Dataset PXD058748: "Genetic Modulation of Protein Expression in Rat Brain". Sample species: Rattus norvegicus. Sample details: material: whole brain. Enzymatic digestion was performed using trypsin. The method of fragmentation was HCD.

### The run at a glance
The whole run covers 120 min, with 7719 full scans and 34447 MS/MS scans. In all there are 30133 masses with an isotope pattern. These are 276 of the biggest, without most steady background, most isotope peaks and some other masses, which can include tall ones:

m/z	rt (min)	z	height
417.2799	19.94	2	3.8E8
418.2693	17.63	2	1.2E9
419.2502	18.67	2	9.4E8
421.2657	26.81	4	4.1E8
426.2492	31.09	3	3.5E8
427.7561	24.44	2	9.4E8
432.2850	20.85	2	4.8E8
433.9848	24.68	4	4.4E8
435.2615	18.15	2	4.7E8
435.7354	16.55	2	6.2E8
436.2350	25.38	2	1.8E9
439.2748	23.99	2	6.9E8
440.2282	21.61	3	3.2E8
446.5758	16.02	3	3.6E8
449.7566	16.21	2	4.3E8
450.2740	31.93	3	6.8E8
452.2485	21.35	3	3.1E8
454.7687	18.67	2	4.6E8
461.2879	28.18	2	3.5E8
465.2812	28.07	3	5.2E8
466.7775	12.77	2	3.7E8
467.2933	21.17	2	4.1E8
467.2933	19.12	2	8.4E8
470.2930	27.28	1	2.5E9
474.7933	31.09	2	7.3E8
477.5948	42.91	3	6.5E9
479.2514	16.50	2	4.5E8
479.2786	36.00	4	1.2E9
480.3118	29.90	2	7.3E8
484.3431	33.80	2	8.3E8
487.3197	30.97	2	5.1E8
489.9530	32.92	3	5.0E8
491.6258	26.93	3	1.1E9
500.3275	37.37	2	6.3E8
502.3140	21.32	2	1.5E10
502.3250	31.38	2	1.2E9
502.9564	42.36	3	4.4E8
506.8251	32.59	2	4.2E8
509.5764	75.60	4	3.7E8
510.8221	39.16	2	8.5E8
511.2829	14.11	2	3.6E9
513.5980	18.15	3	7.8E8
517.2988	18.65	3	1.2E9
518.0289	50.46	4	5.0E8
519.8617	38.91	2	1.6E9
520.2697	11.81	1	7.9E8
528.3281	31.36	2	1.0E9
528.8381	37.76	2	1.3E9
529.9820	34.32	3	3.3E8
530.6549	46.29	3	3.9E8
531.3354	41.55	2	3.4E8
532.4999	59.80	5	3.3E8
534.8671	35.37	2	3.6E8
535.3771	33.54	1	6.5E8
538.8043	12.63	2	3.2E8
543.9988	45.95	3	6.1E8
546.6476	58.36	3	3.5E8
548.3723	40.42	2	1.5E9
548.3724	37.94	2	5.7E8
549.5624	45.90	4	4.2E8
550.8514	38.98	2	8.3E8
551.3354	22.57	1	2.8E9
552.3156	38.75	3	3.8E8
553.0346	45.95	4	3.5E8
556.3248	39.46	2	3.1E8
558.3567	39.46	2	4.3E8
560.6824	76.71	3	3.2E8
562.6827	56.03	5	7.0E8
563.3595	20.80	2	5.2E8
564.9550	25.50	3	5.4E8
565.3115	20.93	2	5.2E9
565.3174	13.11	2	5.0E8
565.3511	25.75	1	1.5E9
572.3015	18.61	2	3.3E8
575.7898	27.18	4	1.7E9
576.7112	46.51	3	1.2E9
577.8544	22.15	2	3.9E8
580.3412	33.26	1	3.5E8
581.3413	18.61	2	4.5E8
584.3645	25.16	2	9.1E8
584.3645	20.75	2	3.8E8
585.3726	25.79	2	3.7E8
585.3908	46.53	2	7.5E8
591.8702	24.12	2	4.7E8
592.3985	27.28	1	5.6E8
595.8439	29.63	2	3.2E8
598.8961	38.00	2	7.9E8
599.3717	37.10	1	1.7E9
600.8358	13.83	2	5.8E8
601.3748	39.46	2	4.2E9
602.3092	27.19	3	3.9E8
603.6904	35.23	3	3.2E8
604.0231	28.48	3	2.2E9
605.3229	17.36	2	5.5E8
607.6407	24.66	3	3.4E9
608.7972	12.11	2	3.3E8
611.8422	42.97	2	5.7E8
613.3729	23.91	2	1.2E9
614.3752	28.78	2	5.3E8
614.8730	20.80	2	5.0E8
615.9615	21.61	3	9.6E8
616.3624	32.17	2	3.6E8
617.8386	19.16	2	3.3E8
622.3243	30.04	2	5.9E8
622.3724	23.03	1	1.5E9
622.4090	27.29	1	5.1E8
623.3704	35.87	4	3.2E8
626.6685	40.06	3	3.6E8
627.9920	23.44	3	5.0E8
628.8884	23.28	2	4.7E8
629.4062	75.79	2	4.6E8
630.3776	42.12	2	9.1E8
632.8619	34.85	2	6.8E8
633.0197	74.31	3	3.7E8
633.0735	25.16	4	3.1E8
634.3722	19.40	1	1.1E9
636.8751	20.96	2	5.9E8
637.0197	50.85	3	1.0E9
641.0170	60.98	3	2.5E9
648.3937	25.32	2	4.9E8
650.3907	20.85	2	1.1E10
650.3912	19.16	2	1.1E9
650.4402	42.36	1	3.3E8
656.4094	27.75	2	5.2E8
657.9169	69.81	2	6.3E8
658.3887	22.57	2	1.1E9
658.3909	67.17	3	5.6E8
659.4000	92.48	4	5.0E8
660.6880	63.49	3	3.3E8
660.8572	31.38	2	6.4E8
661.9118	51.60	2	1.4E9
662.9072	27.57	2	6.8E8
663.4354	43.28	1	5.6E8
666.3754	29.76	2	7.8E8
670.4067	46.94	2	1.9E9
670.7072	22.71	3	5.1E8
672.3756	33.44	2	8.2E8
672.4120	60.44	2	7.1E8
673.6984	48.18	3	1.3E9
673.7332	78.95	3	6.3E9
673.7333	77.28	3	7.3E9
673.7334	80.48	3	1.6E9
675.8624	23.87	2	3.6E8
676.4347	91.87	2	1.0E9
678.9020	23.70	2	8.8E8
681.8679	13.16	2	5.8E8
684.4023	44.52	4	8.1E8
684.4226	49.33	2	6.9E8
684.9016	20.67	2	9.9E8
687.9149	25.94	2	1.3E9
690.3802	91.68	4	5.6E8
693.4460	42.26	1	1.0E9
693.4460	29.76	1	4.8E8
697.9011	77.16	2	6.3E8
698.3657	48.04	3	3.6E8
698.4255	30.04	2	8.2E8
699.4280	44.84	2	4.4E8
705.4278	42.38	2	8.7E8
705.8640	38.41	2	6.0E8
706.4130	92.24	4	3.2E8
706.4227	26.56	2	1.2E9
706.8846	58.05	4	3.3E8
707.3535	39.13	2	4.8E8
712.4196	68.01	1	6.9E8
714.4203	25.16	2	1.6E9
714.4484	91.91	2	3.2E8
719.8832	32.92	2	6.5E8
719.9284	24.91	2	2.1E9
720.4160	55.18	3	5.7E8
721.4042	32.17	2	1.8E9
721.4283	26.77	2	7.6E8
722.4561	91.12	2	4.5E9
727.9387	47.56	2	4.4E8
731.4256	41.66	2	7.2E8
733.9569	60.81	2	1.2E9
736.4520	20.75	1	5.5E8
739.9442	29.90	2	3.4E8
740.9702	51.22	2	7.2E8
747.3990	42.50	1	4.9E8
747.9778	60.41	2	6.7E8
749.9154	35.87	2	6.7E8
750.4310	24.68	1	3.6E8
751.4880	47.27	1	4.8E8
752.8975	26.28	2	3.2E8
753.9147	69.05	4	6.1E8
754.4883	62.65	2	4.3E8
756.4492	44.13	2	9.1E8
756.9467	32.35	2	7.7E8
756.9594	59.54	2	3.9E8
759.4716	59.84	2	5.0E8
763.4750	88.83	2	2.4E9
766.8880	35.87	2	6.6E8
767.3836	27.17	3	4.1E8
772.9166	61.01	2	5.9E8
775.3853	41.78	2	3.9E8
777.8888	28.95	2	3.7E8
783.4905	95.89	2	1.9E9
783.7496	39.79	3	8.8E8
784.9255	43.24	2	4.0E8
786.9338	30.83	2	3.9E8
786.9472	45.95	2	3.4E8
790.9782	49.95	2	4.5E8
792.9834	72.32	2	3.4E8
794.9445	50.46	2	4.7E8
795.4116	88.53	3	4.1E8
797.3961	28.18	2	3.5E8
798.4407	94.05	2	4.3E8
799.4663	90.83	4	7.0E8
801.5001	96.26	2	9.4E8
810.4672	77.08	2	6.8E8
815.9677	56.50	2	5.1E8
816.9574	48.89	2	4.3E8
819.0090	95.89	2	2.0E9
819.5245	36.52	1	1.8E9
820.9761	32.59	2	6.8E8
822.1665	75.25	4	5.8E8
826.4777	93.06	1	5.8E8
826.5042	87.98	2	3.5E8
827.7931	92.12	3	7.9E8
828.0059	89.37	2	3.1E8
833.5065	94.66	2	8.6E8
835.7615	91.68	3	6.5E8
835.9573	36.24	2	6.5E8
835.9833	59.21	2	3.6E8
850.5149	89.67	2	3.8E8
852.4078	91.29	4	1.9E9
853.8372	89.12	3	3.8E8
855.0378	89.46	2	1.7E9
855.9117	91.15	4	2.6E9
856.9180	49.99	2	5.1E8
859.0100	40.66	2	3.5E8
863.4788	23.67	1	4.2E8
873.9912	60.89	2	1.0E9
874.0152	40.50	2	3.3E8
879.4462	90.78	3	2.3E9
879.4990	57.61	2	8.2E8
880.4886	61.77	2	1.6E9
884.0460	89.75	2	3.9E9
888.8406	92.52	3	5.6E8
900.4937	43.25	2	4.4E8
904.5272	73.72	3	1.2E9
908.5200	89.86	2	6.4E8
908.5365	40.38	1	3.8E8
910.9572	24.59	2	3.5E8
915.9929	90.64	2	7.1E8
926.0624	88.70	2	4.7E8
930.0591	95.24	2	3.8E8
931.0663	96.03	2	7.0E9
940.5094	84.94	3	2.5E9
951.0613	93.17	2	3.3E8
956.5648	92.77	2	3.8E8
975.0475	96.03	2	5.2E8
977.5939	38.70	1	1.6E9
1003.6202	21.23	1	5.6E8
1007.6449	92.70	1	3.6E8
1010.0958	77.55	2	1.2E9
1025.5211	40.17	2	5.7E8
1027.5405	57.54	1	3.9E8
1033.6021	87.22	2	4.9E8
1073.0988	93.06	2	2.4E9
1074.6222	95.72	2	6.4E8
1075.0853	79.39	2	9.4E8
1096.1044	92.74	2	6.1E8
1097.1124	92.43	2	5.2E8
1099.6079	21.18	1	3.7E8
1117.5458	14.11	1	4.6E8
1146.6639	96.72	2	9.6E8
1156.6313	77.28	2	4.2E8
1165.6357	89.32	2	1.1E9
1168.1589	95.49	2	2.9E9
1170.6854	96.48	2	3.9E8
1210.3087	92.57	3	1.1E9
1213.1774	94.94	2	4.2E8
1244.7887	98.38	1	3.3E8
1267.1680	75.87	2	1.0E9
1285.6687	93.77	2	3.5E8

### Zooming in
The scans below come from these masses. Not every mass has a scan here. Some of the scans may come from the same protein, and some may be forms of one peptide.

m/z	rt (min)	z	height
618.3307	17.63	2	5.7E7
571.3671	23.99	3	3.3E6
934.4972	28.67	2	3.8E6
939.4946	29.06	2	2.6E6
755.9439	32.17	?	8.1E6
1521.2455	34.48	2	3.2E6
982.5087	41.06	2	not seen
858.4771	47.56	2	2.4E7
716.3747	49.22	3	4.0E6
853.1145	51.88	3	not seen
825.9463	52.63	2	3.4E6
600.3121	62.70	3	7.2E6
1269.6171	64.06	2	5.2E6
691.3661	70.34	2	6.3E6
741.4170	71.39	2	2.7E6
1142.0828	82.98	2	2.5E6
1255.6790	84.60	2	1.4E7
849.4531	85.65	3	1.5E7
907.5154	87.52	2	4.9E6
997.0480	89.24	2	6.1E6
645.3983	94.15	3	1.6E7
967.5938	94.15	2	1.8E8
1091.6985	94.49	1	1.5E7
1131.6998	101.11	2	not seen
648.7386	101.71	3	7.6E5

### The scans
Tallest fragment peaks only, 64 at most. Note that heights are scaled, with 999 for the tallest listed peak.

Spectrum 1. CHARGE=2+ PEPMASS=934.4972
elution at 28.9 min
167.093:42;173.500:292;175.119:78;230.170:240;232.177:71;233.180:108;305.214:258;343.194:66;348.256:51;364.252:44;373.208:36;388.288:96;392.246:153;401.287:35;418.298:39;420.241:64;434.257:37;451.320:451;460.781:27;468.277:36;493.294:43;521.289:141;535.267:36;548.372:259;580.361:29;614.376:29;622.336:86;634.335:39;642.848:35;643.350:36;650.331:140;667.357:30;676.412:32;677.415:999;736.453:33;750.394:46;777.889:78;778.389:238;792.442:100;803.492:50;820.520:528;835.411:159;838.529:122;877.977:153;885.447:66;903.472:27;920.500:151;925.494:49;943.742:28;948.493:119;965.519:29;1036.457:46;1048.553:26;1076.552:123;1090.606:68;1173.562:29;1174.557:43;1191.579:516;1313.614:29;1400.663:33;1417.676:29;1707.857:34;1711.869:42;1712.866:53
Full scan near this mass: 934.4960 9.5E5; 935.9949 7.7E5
Explained peaks: 451.320 = y1, 580.361 = y2, 677.415 = y3, 792.442 = y4, 920.500 = y5, 1090.606 = y7, 392.246 = b1, 521.289 = b2, 650.331 = b3, 778.389 = b4, 835.411 = b5, 948.493 = b6, 1076.552 = b7, 1191.579 = b8, 1417.676 = b10, 903.472 = y5-NH3, 1173.562 = b8-H2O, 1174.557 = b8-NH3, 364.252 = a1, 493.294 = a2, 622.336 = a3, 750.394 = a4, 1048.553 = a7, 925.494 = prec-H2O²⁺, 305.214 = whole tag
Hits: {"[+304.2071]-SEEQGLQDPEK[+304.2071]": 0.99}
Source protein: RCG51505, isoform CRA_a (Palm3, A6IYB5)

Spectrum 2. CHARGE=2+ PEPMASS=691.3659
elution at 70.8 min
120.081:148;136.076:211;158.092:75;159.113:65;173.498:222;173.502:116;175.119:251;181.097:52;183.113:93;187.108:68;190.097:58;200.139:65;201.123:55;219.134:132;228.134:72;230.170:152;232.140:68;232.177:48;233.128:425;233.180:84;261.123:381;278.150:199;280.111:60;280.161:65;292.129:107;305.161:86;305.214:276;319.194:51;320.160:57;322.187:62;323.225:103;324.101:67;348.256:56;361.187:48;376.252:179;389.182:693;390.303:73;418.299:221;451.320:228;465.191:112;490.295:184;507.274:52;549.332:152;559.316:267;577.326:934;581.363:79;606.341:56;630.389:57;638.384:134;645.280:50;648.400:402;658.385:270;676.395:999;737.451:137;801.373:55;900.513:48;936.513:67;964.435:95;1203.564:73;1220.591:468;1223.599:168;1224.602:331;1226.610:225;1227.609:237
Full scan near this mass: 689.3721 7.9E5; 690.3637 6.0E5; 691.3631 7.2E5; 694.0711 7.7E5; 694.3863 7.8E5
Explained peaks: 175.119 = y1, 322.187 = y2, 645.280 = y4, 801.373 = y6, 964.435 = y7, 418.299 = b1, 581.363 = b2, 638.384 = b3, 737.451 = b4, 900.513 = b5, 158.092 = y1-NH3, 305.161 = y2-NH3, 465.191 = y3-NH3, 390.303 = a1, 120.081 = immonium F, 136.076 = immonium Y, 305.214 = whole tag
Hits: {"[+304.2071]-LYGVYC[+57.0215]FR": 0.99}
Source protein: Hyaluronan and proteoglycan link protein 1 (Hapln1, P03994)

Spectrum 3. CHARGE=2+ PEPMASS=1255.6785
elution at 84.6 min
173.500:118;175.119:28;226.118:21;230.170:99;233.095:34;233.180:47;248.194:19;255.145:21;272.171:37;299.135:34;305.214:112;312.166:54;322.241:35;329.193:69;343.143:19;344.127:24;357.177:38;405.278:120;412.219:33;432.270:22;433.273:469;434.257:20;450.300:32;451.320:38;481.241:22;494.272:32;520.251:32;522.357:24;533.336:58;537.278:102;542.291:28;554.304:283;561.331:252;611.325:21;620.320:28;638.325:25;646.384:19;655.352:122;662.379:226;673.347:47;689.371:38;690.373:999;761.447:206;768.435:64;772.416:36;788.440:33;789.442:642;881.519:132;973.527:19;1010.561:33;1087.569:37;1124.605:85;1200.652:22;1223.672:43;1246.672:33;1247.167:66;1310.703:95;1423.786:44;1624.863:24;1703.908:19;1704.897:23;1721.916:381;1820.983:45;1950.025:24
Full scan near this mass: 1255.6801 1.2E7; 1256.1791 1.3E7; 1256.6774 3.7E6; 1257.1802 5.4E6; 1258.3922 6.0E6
Explained peaks: 175.119 = y1, 272.171 = y2, 329.193 = y3, 554.304 = y5, 655.352 = y6, 768.435 = y7, 881.519 = y8, 1010.561 = y9, 1124.605 = y10, 1223.672 = y11, 1310.703 = y12, 1423.786 = y13, 1624.863 = y15, 1721.916 = y16, 1820.983 = y17, 1950.025 = y18, 433.273 = b1, 561.331 = b2, 690.373 = b3, 789.442 = b4, 973.527 = b6, 1087.569 = b7, 1200.652 = b8, 255.145 = y2-NH3, 312.166 = y3-NH3, 537.278 = y5-NH3, 638.325 = y6-NH3, 1703.908 = y16-H2O, 1704.897 = y16-NH3, 673.347 = b3-NH3, 772.416 = b4-NH3, 405.278 = a1, 533.336 = a2, 662.379 = a3, 761.447 = a4, 1246.672 = prec-H2O²⁺, 1247.167 = prec-NH3²⁺, 226.118 = int PQ, 299.135 = int PSN, 357.177 = int QEV, 412.219 = int PSNL, 305.214 = whole tag
Hits: {"[+304.2071]-QQEVPSNLSVNELLTPQGPR": 0.99}
Source protein: non-specific serine/threonine protein kinase (Araf, A6JZR8)

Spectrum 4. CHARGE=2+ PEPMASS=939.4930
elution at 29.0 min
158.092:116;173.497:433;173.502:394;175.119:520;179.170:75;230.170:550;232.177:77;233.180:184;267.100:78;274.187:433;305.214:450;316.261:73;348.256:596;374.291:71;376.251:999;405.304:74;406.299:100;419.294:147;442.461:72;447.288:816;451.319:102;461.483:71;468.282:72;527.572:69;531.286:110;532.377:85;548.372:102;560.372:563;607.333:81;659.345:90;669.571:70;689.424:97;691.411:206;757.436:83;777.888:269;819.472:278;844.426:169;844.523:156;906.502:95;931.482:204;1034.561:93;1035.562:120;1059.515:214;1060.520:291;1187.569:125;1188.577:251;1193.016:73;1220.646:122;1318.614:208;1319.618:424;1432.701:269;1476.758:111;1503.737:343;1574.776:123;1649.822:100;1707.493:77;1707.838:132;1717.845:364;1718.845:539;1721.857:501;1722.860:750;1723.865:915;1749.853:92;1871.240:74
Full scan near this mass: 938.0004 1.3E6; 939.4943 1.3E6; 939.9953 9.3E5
Explained peaks: 175.119 = y1, 274.187 = y2, 531.286 = y4, 659.345 = y5, 844.426 = y7, 1059.515 = y9, 1187.569 = y10, 1318.614 = y11, 376.251 = b1, 447.288 = b2, 560.372 = b3, 691.411 = b4, 819.472 = b5, 906.502 = b6, 1034.561 = b7, 158.092 = y1-NH3, 348.256 = a1, 419.294 = a2, 532.377 = a3, 305.214 = whole tag, 1035.562 = b7+i
Hits: {"[+304.2071]-AALMQSQGQQQEVR": 0.99}
Source protein: Nuclear mitotic apparatus protein 1 (Numa1, F1LW91)

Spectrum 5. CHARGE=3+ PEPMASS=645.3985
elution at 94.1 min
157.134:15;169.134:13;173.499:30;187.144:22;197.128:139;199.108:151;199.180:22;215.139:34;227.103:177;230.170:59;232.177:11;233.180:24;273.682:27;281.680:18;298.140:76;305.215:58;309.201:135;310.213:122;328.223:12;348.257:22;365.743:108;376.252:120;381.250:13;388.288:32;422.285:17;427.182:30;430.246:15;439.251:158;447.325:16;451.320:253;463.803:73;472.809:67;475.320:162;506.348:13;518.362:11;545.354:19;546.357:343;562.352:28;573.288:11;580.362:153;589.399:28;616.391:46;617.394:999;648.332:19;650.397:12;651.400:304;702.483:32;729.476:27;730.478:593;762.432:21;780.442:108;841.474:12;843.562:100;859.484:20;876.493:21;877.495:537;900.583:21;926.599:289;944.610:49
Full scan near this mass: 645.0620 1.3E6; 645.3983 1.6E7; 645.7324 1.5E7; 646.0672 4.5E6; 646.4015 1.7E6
Explained peaks: 451.320 = y1, 580.362 = y2, 651.400 = y3, 780.442 = y4, 877.495 = y5, 439.251 = y5²⁺, 376.252 = b1, 475.320 = b2, 546.357 = b3, 617.394 = b4, 730.478 = b5, 843.562 = b6, 944.610 = b7, 562.352 = y2-H2O, 281.680 = y2-H2O²⁺, 762.432 = y4-H2O, 859.484 = y5-H2O, 430.246 = y5-H2O²⁺, 650.397 = y9-H2O²⁺, 926.599 = b7-H2O, 348.257 = a1, 447.325 = a2, 518.362 = a3, 589.399 = a4, 702.483 = a5, 187.144 = int LT-CO, 197.128 = int LT-H2O, 199.108 = int PE-CO, 215.139 = int LT, 227.103 = int PE, 298.140 = int PEA, 310.213 = int LLT-H2O, 328.223 = int LLT, 427.182 = int PEAE, 305.215 = whole tag
Hits: {"[+304.2071]-AVAALLTIPEAEK[+304.2071]": 0.99}
Source protein: Cullin-associated NEDD8-dissociated protein 1 (Cand1, P97536)

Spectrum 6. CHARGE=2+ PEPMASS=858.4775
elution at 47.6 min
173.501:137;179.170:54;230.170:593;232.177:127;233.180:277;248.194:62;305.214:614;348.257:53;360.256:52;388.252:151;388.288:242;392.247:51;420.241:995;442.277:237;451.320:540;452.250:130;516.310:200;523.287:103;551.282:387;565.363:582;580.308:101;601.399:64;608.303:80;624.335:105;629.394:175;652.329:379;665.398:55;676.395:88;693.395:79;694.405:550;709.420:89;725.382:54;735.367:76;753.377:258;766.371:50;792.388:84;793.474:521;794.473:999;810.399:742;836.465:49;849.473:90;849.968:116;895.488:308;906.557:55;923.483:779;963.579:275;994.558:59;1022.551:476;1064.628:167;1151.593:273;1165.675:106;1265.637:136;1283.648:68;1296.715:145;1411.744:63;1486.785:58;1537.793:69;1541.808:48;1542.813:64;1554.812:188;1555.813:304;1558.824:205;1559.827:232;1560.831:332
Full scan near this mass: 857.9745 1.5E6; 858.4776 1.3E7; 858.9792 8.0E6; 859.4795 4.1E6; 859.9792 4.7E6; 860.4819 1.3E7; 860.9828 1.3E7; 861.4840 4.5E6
Explained peaks: 451.320 = y1, 565.363 = y2, 694.405 = y3, 793.474 = y4, 906.557 = y5, 963.579 = y6, 1064.628 = y7, 1165.675 = y8, 1296.715 = y9, 420.241 = b1, 551.282 = b2, 652.329 = b3, 753.377 = b4, 810.399 = b5, 923.483 = b6, 1022.551 = b7, 1151.593 = b8, 1265.637 = b9, 676.395 = y3-H2O, 735.367 = b4-H2O, 792.388 = b5-H2O, 392.247 = a1, 523.287 = a2, 624.335 = a3, 725.382 = a4, 895.488 = a6, 994.558 = a7, 849.473 = prec-H2O²⁺, 849.968 = prec-NH3²⁺, 305.214 = whole tag
Hits: {"[+304.2071]-DMTTGIVENK[+304.2071]": 0.99}
Source protein: Guanine nucleotide-binding protein G(z) subunit alpha (Gnaz, P19627)

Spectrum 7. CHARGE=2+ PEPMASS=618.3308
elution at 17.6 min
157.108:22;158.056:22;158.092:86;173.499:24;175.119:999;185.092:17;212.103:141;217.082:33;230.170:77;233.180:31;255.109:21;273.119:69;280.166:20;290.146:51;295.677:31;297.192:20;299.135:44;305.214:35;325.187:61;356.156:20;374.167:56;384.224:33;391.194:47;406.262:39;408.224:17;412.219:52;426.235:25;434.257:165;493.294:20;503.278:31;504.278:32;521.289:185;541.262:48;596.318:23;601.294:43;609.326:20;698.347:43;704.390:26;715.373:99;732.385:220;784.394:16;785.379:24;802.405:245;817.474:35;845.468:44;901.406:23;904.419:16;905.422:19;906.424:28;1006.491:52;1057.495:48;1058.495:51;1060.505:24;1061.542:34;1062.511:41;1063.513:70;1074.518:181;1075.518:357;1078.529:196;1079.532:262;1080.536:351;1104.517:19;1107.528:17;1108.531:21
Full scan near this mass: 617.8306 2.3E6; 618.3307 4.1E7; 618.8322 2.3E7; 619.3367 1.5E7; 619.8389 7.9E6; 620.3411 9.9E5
Explained peaks: 175.119 = y1, 290.146 = y2, 391.194 = y3, 504.278 = y4, 715.373 = y6, 802.405 = y7, 434.257 = b1, 521.289 = b2, 732.385 = b4, 845.468 = b5, 1061.542 = b7, 157.108 = y1-H2O, 158.092 = y1-NH3, 273.119 = y2-NH3, 374.167 = y3-NH3, 601.294 = y5-NH3, 698.347 = y6-NH3, 784.394 = y7-H2O, 785.379 = y7-NH3, 503.278 = b2-H2O, 406.262 = a1, 493.294 = a2, 704.390 = a4, 817.474 = a5, 609.326 = prec-H2O²⁺, 185.092 = int SP, 212.103 = int PN, 217.082 = int TD, 299.135 = int SPN, 325.187 = int PNI, 412.219 = int SPNI, 426.235 = int PNIT, 541.262 = int PNITD, 305.214 = whole tag
Hits: {"[+304.2071]-ESPNITDR": 0.99}
Source protein: Isoleucine--tRNA ligase, cytoplasmic (Iars1, F1LS86)

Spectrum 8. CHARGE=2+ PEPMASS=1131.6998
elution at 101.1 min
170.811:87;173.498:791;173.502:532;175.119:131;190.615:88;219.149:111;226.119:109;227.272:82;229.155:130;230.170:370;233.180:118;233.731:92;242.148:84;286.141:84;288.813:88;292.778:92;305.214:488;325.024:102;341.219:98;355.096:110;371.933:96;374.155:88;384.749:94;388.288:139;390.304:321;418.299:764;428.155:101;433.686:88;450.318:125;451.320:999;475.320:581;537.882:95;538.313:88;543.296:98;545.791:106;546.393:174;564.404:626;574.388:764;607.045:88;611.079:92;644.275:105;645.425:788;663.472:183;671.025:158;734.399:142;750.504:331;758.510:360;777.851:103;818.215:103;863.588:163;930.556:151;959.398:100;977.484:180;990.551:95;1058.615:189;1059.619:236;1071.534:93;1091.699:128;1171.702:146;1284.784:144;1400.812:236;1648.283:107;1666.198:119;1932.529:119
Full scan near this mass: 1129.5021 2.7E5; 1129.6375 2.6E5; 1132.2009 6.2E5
Explained peaks: 451.320 = y1, 564.404 = y2, 663.472 = y3, 750.504 = y4, 863.588 = y5, 1091.699 = y7, 418.299 = b1, 475.320 = b2, 574.388 = b3, 645.425 = b4, 758.510 = b5, 930.556 = b7, 1058.615 = b8, 1171.702 = b9, 1284.784 = b10, 390.304 = a1, 546.393 = a3, 242.148 = int QI, 286.141 = int IGD, 341.219 = int GVAI, 305.214 = whole tag, 1059.619 = b8+i
Hits: {"[+304.2071]-IGVAIGDQILDLSVIK[+304.2071]": 0.99}
Source protein: Fumarylacetoacetase (Fah, P25093)

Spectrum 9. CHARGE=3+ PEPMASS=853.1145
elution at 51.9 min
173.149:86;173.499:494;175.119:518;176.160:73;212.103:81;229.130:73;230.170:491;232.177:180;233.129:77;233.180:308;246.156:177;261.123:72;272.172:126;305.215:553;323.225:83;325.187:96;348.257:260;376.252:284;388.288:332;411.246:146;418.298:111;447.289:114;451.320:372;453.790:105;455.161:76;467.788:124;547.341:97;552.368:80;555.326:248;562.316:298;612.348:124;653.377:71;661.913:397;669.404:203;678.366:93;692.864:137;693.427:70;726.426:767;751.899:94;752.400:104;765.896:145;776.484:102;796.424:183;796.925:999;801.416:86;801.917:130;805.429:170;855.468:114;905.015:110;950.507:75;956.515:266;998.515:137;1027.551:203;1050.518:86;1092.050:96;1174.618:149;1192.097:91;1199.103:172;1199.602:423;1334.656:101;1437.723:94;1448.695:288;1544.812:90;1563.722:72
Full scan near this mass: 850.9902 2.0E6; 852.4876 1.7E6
Explained peaks: 175.119 = y1, 246.156 = y2, 669.404 = y6, 726.426 = y7, 855.468 = y8, 956.515 = y9, 1027.551 = y10, 1174.618 = y11, 1334.656 = y12, 1448.695 = y13, 1563.722 = y14, 998.515 = y15²⁺, 376.252 = b1, 447.289 = b2, 562.316 = b3, 555.326 = b5²⁺, 612.348 = b6²⁺, 765.896 = b8²⁺, 801.416 = b9²⁺, 1050.518 = b14²⁺, 229.130 = y2-NH3, 348.257 = a1, 325.187 = int PNL, 305.215 = whole tag, 801.917 = b9²⁺+i
Hits: {"[+304.2071]-AADK[+304.2071]DNC[+57.0215]FATEGPNLVAR": 0.99}
Source protein: Albumin (Alb, P02770)

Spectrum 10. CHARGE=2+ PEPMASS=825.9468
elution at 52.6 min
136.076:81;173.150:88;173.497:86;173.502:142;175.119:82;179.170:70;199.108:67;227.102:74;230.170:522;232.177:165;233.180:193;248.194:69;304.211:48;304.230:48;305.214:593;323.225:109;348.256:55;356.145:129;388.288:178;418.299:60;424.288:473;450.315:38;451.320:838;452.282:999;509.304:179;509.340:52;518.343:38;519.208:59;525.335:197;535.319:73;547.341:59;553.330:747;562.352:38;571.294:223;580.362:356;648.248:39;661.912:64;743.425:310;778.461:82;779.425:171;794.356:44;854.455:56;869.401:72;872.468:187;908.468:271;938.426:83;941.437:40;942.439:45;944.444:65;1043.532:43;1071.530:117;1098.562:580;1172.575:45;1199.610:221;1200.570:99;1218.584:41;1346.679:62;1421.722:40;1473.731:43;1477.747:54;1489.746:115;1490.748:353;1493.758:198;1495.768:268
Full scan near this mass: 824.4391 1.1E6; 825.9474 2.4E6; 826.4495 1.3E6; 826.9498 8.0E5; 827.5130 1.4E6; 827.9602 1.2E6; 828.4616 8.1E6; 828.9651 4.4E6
Explained peaks: 451.320 = y1, 580.362 = y2, 743.425 = y3, 872.468 = y4, 1098.562 = y6, 1199.610 = y7, 452.282 = b1, 553.330 = b2, 779.425 = b4, 908.468 = b5, 1071.530 = b6, 1200.570 = b7, 562.352 = y2-H2O, 854.455 = y4-H2O, 535.319 = b2-H2O, 424.288 = a1, 525.335 = a2, 1043.532 = a6, 1172.575 = a7, 199.108 = int TP, 227.102 = int PE, 356.145 = int PEE, 519.208 = int PEEY, 648.248 = int PEEYE, 136.076 = immonium Y, 305.214 = whole tag
Hits: {"[+304.2071]-FTPEEYEK[+304.2071]": 0.99}
Source protein: Transmembrane protein 107 (Tmem107, D3ZFW5)

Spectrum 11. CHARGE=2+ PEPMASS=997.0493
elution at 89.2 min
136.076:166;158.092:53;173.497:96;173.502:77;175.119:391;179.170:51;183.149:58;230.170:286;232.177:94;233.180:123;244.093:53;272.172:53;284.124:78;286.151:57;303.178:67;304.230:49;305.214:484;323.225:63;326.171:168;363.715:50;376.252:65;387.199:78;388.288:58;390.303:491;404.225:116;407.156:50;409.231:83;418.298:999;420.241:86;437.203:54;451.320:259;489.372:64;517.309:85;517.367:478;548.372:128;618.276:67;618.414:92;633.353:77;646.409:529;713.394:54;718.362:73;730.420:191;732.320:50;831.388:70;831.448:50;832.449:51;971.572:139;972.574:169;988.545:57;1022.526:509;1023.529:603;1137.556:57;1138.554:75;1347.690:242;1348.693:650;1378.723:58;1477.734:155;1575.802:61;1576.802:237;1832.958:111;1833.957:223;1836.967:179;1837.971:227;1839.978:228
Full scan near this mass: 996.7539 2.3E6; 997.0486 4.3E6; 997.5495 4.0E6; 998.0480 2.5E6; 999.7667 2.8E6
Explained peaks: 175.119 = y1, 303.178 = y2, 404.225 = y3, 517.309 = y4, 730.420 = y6, 1022.526 = y8, 1137.556 = y9, 1347.690 = y11, 1575.802 = y13, 418.298 = b1, 517.367 = b2, 646.409 = b3, 971.572 = b6, 158.092 = y1-NH3, 286.151 = y2-NH3, 387.199 = y3-NH3, 713.394 = y6-NH3, 390.303 = a1, 489.372 = a2, 618.414 = a3, 988.545 = prec-NH3²⁺, 244.093 = int EN, 326.171 = int VEP, 407.156 = int YEN, 618.276 = int PLDYE, 732.320 = int PLDYEN, 136.076 = immonium Y, 305.214 = whole tag, 972.574 = b6+i, 1023.529 = y8+i, 1138.554 = y9+i
Hits: {"[+304.2071]-LVEPLDYENVITQR": 0.99}
Source protein: Dedicator of cytokinesis 11 (Dock11, A0A0G2JV16)

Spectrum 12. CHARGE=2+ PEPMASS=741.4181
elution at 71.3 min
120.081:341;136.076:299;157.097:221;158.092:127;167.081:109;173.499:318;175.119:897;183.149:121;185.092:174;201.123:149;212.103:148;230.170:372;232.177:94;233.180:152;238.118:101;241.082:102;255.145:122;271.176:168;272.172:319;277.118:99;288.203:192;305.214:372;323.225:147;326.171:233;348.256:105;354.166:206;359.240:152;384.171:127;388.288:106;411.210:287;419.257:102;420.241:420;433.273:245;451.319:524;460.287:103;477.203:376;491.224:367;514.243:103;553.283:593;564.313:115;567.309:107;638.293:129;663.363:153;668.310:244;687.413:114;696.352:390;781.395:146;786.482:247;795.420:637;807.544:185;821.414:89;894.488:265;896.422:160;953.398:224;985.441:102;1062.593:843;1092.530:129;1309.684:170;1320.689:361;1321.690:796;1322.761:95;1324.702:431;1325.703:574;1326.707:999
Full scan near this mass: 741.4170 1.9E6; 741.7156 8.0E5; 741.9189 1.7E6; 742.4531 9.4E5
Explained peaks: 175.119 = y1, 288.203 = y2, 359.240 = y3, 460.287 = y4, 687.413 = y6, 786.482 = y7, 1062.593 = y9, 420.241 = b1, 567.309 = b2, 696.352 = b3, 795.420 = b4, 894.488 = b5, 158.092 = y1-NH3, 271.176 = y2-NH3, 120.081 = immonium F, 305.214 = whole tag
Hits: {"[+304.2071]-DFEVVQTALR": 0.99}
Source protein: Integrator complex subunit 1 (Ints1, F1M8D7)

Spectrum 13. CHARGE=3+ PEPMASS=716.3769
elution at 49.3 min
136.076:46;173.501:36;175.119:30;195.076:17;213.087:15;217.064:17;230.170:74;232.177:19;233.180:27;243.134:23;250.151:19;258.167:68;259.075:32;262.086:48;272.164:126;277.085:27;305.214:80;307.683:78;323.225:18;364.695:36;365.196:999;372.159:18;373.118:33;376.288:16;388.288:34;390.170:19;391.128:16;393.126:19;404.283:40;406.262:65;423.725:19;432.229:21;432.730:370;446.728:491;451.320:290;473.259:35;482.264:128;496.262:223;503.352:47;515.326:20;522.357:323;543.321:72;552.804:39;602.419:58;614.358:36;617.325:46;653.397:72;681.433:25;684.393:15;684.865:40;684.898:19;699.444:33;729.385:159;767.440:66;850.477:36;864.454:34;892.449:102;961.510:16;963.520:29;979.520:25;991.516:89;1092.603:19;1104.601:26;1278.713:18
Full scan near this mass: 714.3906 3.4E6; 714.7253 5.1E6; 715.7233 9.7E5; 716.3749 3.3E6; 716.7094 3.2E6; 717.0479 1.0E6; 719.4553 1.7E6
Explained peaks: 451.320 = y1, 522.357 = y2, 653.397 = y3, 767.440 = y4, 406.262 = b1, 543.321 = b2, 272.164 = b2²⁺, 614.358 = b3, 307.683 = b3²⁺, 729.385 = b4, 365.196 = b4²⁺, 892.449 = b5, 446.728 = b5²⁺, 991.516 = b6, 496.262 = b6²⁺, 1104.601 = b7, 552.804 = b7²⁺, 617.325 = b8²⁺, 850.477 = y5-CH4SO, 979.520 = y6-CH4SO, 1092.603 = y7-CH4SO, 515.326 = a2, 864.454 = a5, 963.520 = a6, 243.134 = int LE, 259.075 = int EM[+15.9949]-H2O, 262.086 = int M[+15.9949]N, 277.085 = int EM[+15.9949], 372.159 = int LEM[+15.9949]-H2O, 373.118 = int EM[+15.9949]N-H2O, 390.170 = int LEM[+15.9949], 391.128 = int EM[+15.9949]N, 393.126 = int M[+15.9949]NM, 136.076 = immonium Y, 305.214 = whole tag
Hits: {"[+304.2071]-THADYVLEM[+15.9949]NMAK[+304.2071]": 0.99}
Source protein: Thimet oligopeptidase (Thop1, P24155)

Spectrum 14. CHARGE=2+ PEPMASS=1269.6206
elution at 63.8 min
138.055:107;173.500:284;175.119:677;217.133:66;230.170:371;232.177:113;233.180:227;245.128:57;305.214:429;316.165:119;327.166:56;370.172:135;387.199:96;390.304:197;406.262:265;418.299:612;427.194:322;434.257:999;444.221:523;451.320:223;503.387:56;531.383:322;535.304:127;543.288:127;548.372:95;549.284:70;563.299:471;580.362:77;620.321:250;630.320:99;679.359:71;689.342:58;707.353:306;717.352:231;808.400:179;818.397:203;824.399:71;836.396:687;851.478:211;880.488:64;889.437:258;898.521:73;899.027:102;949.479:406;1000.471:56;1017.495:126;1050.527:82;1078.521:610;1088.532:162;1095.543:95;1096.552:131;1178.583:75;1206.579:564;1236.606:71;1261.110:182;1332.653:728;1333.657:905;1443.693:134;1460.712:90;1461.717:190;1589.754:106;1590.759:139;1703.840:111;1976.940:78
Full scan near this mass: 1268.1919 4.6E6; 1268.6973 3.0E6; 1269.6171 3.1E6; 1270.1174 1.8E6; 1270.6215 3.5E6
Explained peaks: 175.119 = y1, 387.199 = y3, 444.221 = y4, 543.288 = y5, 630.320 = y6, 717.352 = y7, 818.397 = y8, 889.437 = y9, 1017.495 = y10, 1088.532 = y11, 1332.653 = y13, 1460.712 = y14, 1589.754 = y15, 434.257 = b1, 563.299 = b2, 620.321 = b3, 707.353 = b4, 836.396 = b5, 949.479 = b6, 1078.521 = b7, 1206.579 = b8, 370.172 = y3-NH3, 427.194 = y4-NH3, 1000.471 = y10-NH3, 1443.693 = y14-NH3, 689.342 = b4-H2O, 406.262 = a1, 535.304 = a2, 679.359 = a4, 808.400 = a5, 1050.527 = a7, 1178.583 = a8, 1261.110 = prec-NH3²⁺, 217.133 = int PF-CO, 245.128 = int PF, 316.165 = int PFA, 305.214 = whole tag, 1333.657 = y13+i, 1590.759 = y15+i
Hits: {"[+304.2071]-EEGSELEQPFAQATSSVGPDR": 0.99}
Source protein: Scaffold attachment factor B1 (Safb, O88453)

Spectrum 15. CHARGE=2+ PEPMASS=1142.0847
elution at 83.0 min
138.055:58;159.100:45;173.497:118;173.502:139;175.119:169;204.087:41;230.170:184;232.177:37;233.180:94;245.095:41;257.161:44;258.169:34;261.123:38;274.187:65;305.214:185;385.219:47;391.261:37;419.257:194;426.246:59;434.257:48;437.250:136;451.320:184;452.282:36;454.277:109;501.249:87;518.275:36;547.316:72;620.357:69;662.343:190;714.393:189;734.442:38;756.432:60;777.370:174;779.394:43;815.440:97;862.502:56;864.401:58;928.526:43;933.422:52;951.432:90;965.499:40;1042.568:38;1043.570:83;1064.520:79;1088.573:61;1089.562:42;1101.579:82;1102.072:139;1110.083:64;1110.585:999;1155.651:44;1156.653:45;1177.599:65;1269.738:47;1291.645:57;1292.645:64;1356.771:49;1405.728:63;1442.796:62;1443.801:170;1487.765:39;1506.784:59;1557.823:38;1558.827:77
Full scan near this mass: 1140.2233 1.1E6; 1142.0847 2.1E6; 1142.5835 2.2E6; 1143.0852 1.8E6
Explained peaks: 175.119 = y1, 274.187 = y2, 518.275 = y4, 419.257 = b1, 547.316 = b2, 662.343 = b3, 777.370 = b4, 864.401 = b5, 951.432 = b6, 1064.520 = b7, 1177.599 = b8, 1291.645 = b9, 257.161 = y2-NH3, 454.277 = y4-CH4SO, 501.249 = y4-NH3, 714.393 = y6-CH4SO, 815.440 = y7-CH4SO, 928.526 = y8-CH4SO, 1042.568 = y9-CH4SO, 1155.651 = y10-CH4SO, 1442.796 = y13-CH4SO, 1557.823 = y14-CH4SO, 933.422 = b6-H2O, 1487.765 = b11-H2O, 391.261 = a1, 1110.083 = prec-CH4SO²⁺, 305.214 = whole tag, 1156.653 = y10-CH4SO+i, 1292.645 = b9+i
Hits: {"[+304.2071]-NQDDSSLLNLTPYPM[+15.9949]VR": 0.99}
Source protein: Regulator of G-protein signaling 7-binding protein (Rgs7bp, Q5FVH8)

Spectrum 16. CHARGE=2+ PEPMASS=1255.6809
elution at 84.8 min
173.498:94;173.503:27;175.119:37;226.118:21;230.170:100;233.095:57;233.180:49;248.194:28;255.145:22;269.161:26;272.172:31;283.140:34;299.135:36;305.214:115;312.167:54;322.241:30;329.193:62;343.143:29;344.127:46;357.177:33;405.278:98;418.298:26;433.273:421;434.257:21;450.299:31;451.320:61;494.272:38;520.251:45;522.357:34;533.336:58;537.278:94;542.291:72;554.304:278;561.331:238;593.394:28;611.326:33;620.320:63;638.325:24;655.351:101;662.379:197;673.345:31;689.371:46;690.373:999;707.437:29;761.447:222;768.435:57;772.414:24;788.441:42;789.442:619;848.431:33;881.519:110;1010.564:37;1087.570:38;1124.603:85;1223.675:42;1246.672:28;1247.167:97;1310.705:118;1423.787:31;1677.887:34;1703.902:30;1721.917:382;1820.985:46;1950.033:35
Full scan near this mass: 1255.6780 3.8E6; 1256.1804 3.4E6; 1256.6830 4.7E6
The same precursor as scan 3 and at about the same time. Recurring here: scan 3's y9, y10, y11, y12, y13, y16, y17 and y18.
Explained peaks: 175.119 = y1, 272.172 = y2, 329.193 = y3, 554.304 = y5, 655.351 = y6, 768.435 = y7, 881.519 = y8, 1010.564 = y9, 1124.603 = y10, 1223.675 = y11, 1310.705 = y12, 1423.787 = y13, 1721.917 = y16, 1820.985 = y17, 1950.033 = y18, 433.273 = b1, 561.331 = b2, 690.373 = b3, 789.442 = b4, 1087.570 = b7, 255.145 = y2-NH3, 312.167 = y3-NH3, 537.278 = y5-NH3, 638.325 = y6-NH3, 1703.902 = y16-H2O, 673.345 = b3-NH3, 772.414 = b4-NH3, 405.278 = a1, 533.336 = a2, 662.379 = a3, 761.447 = a4, 1246.672 = prec-H2O²⁺, 1247.167 = prec-NH3²⁺, 226.118 = int PQ, 283.140 = int PQG, 299.135 = int PSN, 357.177 = int QEV, 305.214 = whole tag
Hits: {"[+304.2071]-QQEVPSNLSVNELLTPQGPR": 0.99}
Source protein: non-specific serine/threonine protein kinase (Araf, A6JZR8)

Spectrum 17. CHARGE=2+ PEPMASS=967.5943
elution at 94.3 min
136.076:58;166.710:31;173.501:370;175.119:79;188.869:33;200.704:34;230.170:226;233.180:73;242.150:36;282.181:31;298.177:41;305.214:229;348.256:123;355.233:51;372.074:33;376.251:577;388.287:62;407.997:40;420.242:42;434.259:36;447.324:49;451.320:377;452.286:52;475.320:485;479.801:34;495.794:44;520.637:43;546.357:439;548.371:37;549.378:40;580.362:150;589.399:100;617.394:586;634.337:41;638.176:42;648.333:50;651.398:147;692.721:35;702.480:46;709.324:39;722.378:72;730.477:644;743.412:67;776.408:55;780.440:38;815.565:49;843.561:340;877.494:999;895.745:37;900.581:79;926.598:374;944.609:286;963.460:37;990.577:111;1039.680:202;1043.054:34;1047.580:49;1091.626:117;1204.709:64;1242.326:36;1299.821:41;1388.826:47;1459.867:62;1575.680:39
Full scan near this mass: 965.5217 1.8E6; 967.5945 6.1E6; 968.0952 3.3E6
The same neutral mass as scan 5, at another charge and at about the same time. Shared peaks include scan 5's b5, b6, b7, y1, y2, y3, y4 and y5.
Explained peaks: 451.320 = y1, 580.362 = y2, 651.398 = y3, 780.440 = y4, 877.494 = y5, 990.577 = y6, 495.794 = y6²⁺, 1091.626 = y7, 1204.709 = y8, 1388.826 = y10, 1459.867 = y11, 376.251 = b1, 475.320 = b2, 546.357 = b3, 617.394 = b4, 730.477 = b5, 843.561 = b6, 944.609 = b7, 926.598 = b7-H2O, 1039.680 = b8-H2O, 348.256 = a1, 447.324 = a2, 589.399 = a4, 702.480 = a5, 815.565 = a6, 242.150 = int VAA, 355.233 = int VAAL, 305.214 = whole tag
Hits: {"[+304.2071]-AVAALLTIPEAEK[+304.2071]": 0.99}
Source protein: Cullin-associated NEDD8-dissociated protein 1 (Cand1, P97536)

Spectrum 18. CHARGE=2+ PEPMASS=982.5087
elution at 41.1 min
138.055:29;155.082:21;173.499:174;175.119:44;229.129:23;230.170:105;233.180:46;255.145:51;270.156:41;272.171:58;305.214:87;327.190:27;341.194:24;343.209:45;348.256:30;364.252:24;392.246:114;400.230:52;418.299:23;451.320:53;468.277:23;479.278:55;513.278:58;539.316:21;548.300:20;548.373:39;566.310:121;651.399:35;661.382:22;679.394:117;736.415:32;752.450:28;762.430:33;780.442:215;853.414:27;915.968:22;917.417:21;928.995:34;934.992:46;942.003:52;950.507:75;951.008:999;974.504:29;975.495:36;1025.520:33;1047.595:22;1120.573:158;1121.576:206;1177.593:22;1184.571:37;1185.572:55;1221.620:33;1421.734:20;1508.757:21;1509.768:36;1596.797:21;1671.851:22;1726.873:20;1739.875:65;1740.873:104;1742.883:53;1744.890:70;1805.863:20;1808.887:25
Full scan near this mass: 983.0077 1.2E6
Explained peaks: 175.119 = y1, 272.171 = y2, 343.209 = y3, 917.417 = y9, 1184.571 = y12, 392.246 = b1, 479.278 = b2, 566.310 = b3, 679.394 = b4, 780.442 = b5, 1047.595 = b8, 255.145 = y2-NH3, 513.278 = y5-CH4SO, 853.414 = y9-CH4SO, 1120.573 = y12-CH4SO, 1221.620 = y13-CH4SO, 1421.734 = y15-CH4SO, 548.300 = b3-H2O, 661.382 = b4-H2O, 762.430 = b5-H2O, 364.252 = a1, 651.399 = a4, 752.450 = a5, 950.507 = prec-CH4SO²⁺, 305.214 = whole tag, 1121.576 = y12-CH4SO+i
Hits: {"[+304.2071]-SSSLTPGLGGPESM[+15.9949]APR": 0.99}
Source protein: Shisa family member 7 (Shisa7, D3ZPJ0)

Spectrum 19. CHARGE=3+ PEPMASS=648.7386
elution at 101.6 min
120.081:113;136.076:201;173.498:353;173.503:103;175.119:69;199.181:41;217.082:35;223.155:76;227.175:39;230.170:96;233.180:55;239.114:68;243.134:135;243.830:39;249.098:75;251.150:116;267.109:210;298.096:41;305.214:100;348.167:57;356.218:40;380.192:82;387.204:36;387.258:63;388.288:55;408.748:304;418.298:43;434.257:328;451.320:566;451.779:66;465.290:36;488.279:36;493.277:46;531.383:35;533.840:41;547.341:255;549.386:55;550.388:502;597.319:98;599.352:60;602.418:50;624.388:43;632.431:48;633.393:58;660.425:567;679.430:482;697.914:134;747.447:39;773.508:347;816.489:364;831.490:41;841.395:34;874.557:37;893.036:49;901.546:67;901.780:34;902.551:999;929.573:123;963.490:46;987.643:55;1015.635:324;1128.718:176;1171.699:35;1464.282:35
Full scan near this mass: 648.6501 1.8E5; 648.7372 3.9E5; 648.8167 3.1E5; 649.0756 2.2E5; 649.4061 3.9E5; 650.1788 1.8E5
Explained peaks: 451.320 = y1, 550.388 = y2, 679.430 = y3, 816.489 = y4, 408.748 = y4²⁺, 929.573 = y5, 465.290 = y5²⁺, 1171.699 = y7, 434.257 = b1, 547.341 = b2, 660.425 = b3, 773.508 = b4, 902.551 = b5, 1015.635 = b6, 1128.718 = b7, 633.393 = b8²⁺, 697.914 = b9²⁺, 747.447 = b10²⁺, 624.388 = b8-H2O²⁺, 632.431 = a3, 874.557 = a5, 987.643 = a6, 199.181 = int LL-CO, 223.155 = int LH-CO, 227.175 = int LL, 239.114 = int HE-CO, 243.134 = int LE, 249.098 = int HE-H2O, 251.150 = int LH, 267.109 = int HE, 356.218 = int LLE, 380.192 = int LHE, 493.277 = int EILH, 305.214 = whole tag
Hits: {"[+304.2071]-ELLLEILHEVK[+304.2071]": 0.99}
Source protein: ERO1-like protein alpha (Ero1a, Q8R4A1)

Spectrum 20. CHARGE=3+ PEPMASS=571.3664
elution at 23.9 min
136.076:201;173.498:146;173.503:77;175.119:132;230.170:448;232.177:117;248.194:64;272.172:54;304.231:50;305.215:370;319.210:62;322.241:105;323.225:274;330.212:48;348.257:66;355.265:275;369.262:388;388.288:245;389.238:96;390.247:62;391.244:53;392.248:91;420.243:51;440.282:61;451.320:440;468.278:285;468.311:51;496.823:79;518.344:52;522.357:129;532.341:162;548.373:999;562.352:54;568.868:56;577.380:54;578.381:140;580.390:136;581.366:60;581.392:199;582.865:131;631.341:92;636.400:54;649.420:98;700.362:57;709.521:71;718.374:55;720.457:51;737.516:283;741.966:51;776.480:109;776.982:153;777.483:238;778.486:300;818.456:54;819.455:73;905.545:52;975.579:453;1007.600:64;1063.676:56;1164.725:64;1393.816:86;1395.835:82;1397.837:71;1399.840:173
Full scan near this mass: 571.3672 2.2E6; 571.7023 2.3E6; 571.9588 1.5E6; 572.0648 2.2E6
Explained peaks: 451.320 = y1, 548.373 = y2, 649.420 = y3, 720.457 = y4, 777.483 = y5, 975.579 = y7, 737.516 = b1, 369.262 = b1²⁺, 468.311 = b3²⁺, 496.823 = b4²⁺, 1063.676 = b5, 532.341 = b5²⁺, 1164.725 = b6, 582.865 = b6²⁺, 709.521 = a1, 305.215 = whole tag
Hits: {"[+304.2071]-K[+304.2071]PTGATPK[+304.2071]": 0.99}
Source protein: Histone H1.5 (H1-5, D3ZBN0)

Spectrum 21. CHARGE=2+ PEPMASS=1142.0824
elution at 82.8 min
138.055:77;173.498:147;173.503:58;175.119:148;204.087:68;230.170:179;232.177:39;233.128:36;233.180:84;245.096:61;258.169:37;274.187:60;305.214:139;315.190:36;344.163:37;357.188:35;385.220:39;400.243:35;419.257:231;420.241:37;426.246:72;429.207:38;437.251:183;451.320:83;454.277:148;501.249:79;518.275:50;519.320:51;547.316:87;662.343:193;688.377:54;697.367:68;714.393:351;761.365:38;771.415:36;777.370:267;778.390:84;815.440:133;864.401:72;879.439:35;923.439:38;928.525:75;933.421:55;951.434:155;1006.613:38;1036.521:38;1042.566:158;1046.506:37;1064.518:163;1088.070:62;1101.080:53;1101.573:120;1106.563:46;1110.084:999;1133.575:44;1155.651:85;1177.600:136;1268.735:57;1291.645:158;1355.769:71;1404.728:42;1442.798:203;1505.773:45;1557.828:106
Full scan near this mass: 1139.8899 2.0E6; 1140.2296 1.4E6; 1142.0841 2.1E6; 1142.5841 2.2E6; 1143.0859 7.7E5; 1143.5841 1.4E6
Same precursor as scan 15 and at about the same time. Recurring here: that scan's b5, b6, b7, b8, b9, y1, y2 and y4.
Explained peaks: 175.119 = y1, 274.187 = y2, 518.275 = y4, 778.390 = y6, 879.439 = y7, 1106.563 = y9, 419.257 = b1, 547.316 = b2, 662.343 = b3, 777.370 = b4, 864.401 = b5, 951.434 = b6, 1064.518 = b7, 1177.600 = b8, 1291.645 = b9, 1404.728 = b10, 1505.773 = b11, 454.277 = y4-CH4SO, 501.249 = y4-NH3, 714.393 = y6-CH4SO, 761.365 = y6-NH3, 815.440 = y7-CH4SO, 928.525 = y8-CH4SO, 1042.566 = y9-CH4SO, 1155.651 = y10-CH4SO, 1268.735 = y11-CH4SO, 1355.769 = y12-CH4SO, 1442.798 = y13-CH4SO, 1557.828 = y14-CH4SO, 933.421 = b6-H2O, 1046.506 = b7-H2O, 519.320 = a2, 923.439 = a6, 1036.521 = a7, 1110.084 = prec-CH4SO²⁺, 1133.575 = prec-NH3²⁺, 344.163 = int PM[+15.9949]V, 305.214 = whole tag
Hits: {"[+304.2071]-NQDDSSLLNLTPYPM[+15.9949]VR": 0.99}
Source protein: Regulator of G-protein signaling 7-binding protein (Rgs7bp, Q5FVH8)

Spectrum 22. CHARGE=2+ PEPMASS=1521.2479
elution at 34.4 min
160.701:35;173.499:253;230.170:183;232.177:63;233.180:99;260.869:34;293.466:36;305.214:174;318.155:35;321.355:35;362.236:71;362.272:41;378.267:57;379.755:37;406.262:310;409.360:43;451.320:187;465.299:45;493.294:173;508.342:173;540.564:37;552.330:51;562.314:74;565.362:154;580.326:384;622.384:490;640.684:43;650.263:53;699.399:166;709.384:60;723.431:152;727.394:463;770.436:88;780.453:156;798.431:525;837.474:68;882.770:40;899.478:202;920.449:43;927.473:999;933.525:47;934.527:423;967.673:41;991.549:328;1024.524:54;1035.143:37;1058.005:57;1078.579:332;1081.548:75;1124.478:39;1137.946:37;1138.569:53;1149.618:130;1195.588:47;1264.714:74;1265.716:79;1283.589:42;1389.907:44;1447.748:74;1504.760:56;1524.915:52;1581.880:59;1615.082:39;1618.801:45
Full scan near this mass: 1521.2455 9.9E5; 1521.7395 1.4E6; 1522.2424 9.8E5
Explained peaks: 451.320 = y1, 508.342 = y2, 565.362 = y3, 622.384 = y4, 723.431 = y5, 780.453 = y6, 837.474 = y7, 934.527 = y8, 991.549 = y9, 1078.579 = y10, 1149.618 = y11, 1447.748 = y15, 1504.760 = y16, 1618.801 = y18, 1058.005 = y26²⁺, 406.262 = b1, 493.294 = b2, 580.326 = b3, 727.394 = b4, 798.431 = b5, 927.473 = b6, 1024.524 = b7, 1081.548 = b8, 1138.569 = b9, 1195.588 = b10, 562.314 = b3-H2O, 709.384 = b4-H2O, 378.267 = a1, 465.299 = a2, 552.330 = a3, 699.399 = a4, 770.436 = a5, 899.478 = a6, 305.214 = whole tag
Hits: {"[+304.2071]-TSSFAEPGGGGGGGGGGPGGSASGPGGTGGGK[+304.2071]": 0.99}
Source protein: Glycogen synthase kinase-3 alpha (Gsk3a, P18265)

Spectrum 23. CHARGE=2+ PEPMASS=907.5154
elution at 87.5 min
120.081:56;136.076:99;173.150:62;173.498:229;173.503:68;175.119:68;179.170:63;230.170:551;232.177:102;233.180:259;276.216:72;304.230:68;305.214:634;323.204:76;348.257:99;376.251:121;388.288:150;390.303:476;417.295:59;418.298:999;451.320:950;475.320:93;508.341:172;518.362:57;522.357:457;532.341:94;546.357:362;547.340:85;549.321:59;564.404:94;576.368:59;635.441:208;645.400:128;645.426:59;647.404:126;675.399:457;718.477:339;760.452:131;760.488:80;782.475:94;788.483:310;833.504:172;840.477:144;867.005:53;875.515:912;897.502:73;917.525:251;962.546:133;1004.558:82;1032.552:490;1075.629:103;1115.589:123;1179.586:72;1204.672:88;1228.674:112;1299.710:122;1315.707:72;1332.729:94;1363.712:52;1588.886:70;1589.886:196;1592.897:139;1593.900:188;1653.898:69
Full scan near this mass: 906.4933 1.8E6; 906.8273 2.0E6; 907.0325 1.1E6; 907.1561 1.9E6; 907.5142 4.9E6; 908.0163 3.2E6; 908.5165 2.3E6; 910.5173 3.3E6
Explained peaks: 451.320 = y1, 522.357 = y2, 635.441 = y3, 782.475 = y4, 897.502 = y5, 418.298 = b1, 546.357 = b2, 675.399 = b3, 788.483 = b4, 917.525 = b5, 1032.552 = b6, 1179.586 = b7, 1363.712 = b9, 718.477 = y4-CH4SO, 833.504 = y5-CH4SO, 962.546 = y6-CH4SO, 1075.629 = y7-CH4SO, 1204.672 = y8-CH4SO, 1332.729 = y9-CH4SO, 1115.589 = b7-CH4SO, 1228.674 = b8-CH4SO, 1299.710 = b9-CH4SO, 390.303 = a1, 518.362 = a2, 647.404 = a3, 760.488 = a4, 1004.558 = a6, 875.515 = prec-CH4SO²⁺, 305.214 = whole tag
Hits: {"[+304.2071]-IQELEDM[+15.9949]LAK[+304.2071]": 0.99}
Source protein: Lamin-B1 (Lmnb1, P70615)

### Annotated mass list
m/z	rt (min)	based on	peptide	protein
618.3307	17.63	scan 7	[+304.2071]-ESPNITDR	Iars1
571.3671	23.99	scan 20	[+304.2071]-K[+304.2071]PTGATPK[+304.2071]	H1-5
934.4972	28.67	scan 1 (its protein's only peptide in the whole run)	[+304.2071]-SEEQGLQDPEK[+304.2071]	Palm3 (rests on one peptide)
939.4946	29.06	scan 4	[+304.2071]-AALMQSQGQQQEVR	Numa1
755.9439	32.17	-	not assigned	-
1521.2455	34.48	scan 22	[+304.2071]-TSSFAEPGGGGGGGGGGPGGSASGPGGTGGGK[+304.2071]	Gsk3a
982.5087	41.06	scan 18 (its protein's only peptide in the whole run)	[+304.2071]-SSSLTPGLGGPESM[+15.9949]APR	Shisa7 (rests on one peptide)
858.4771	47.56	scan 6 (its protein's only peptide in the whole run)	[+304.2071]-DMTTGIVENK[+304.2071]	Gnaz (rests on one peptide)
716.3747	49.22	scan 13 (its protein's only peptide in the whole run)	[+304.2071]-THADYVLEM[+15.9949]NMAK[+304.2071]	Thop1 (rests on one peptide)
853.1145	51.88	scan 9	[+304.2071]-AADK[+304.2071]DNC[+57.0215]FATEGPNLVAR	Alb
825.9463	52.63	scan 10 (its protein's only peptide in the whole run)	[+304.2071]-FTPEEYEK[+304.2071]	Tmem107 (rests on one peptide)
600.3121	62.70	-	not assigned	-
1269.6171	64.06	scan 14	[+304.2071]-EEGSELEQPFAQATSSVGPDR	Safb
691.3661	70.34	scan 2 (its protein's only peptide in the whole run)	[+304.2071]-LYGVYC[+57.0215]FR	Hapln1 (rests on one peptide)
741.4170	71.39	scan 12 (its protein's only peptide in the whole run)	[+304.2071]-DFEVVQTALR	Ints1 (rests on one peptide)
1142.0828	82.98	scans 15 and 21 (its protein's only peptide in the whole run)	[+304.2071]-NQDDSSLLNLTPYPM[+15.9949]VR	Rgs7bp (rests on one peptide)
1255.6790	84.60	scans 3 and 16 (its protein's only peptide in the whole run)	[+304.2071]-QQEVPSNLSVNELLTPQGPR	Araf (rests on one peptide)
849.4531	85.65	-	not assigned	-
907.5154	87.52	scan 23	[+304.2071]-IQELEDM[+15.9949]LAK[+304.2071]	Lmnb1
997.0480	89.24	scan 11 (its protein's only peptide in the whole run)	[+304.2071]-LVEPLDYENVITQR	Dock11 (rests on one peptide)
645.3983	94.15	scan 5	[+304.2071]-AVAALLTIPEAEK[+304.2071]	Cand1
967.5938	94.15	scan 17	[+304.2071]-AVAALLTIPEAEK[+304.2071]	Cand1
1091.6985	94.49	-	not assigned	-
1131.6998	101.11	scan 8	[+304.2071]-IGVAIGDQILDLSVIK[+304.2071]	Fah
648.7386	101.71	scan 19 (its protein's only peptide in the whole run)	[+304.2071]-ELLLEILHEVK[+304.2071]	Ero1a (rests on one peptide)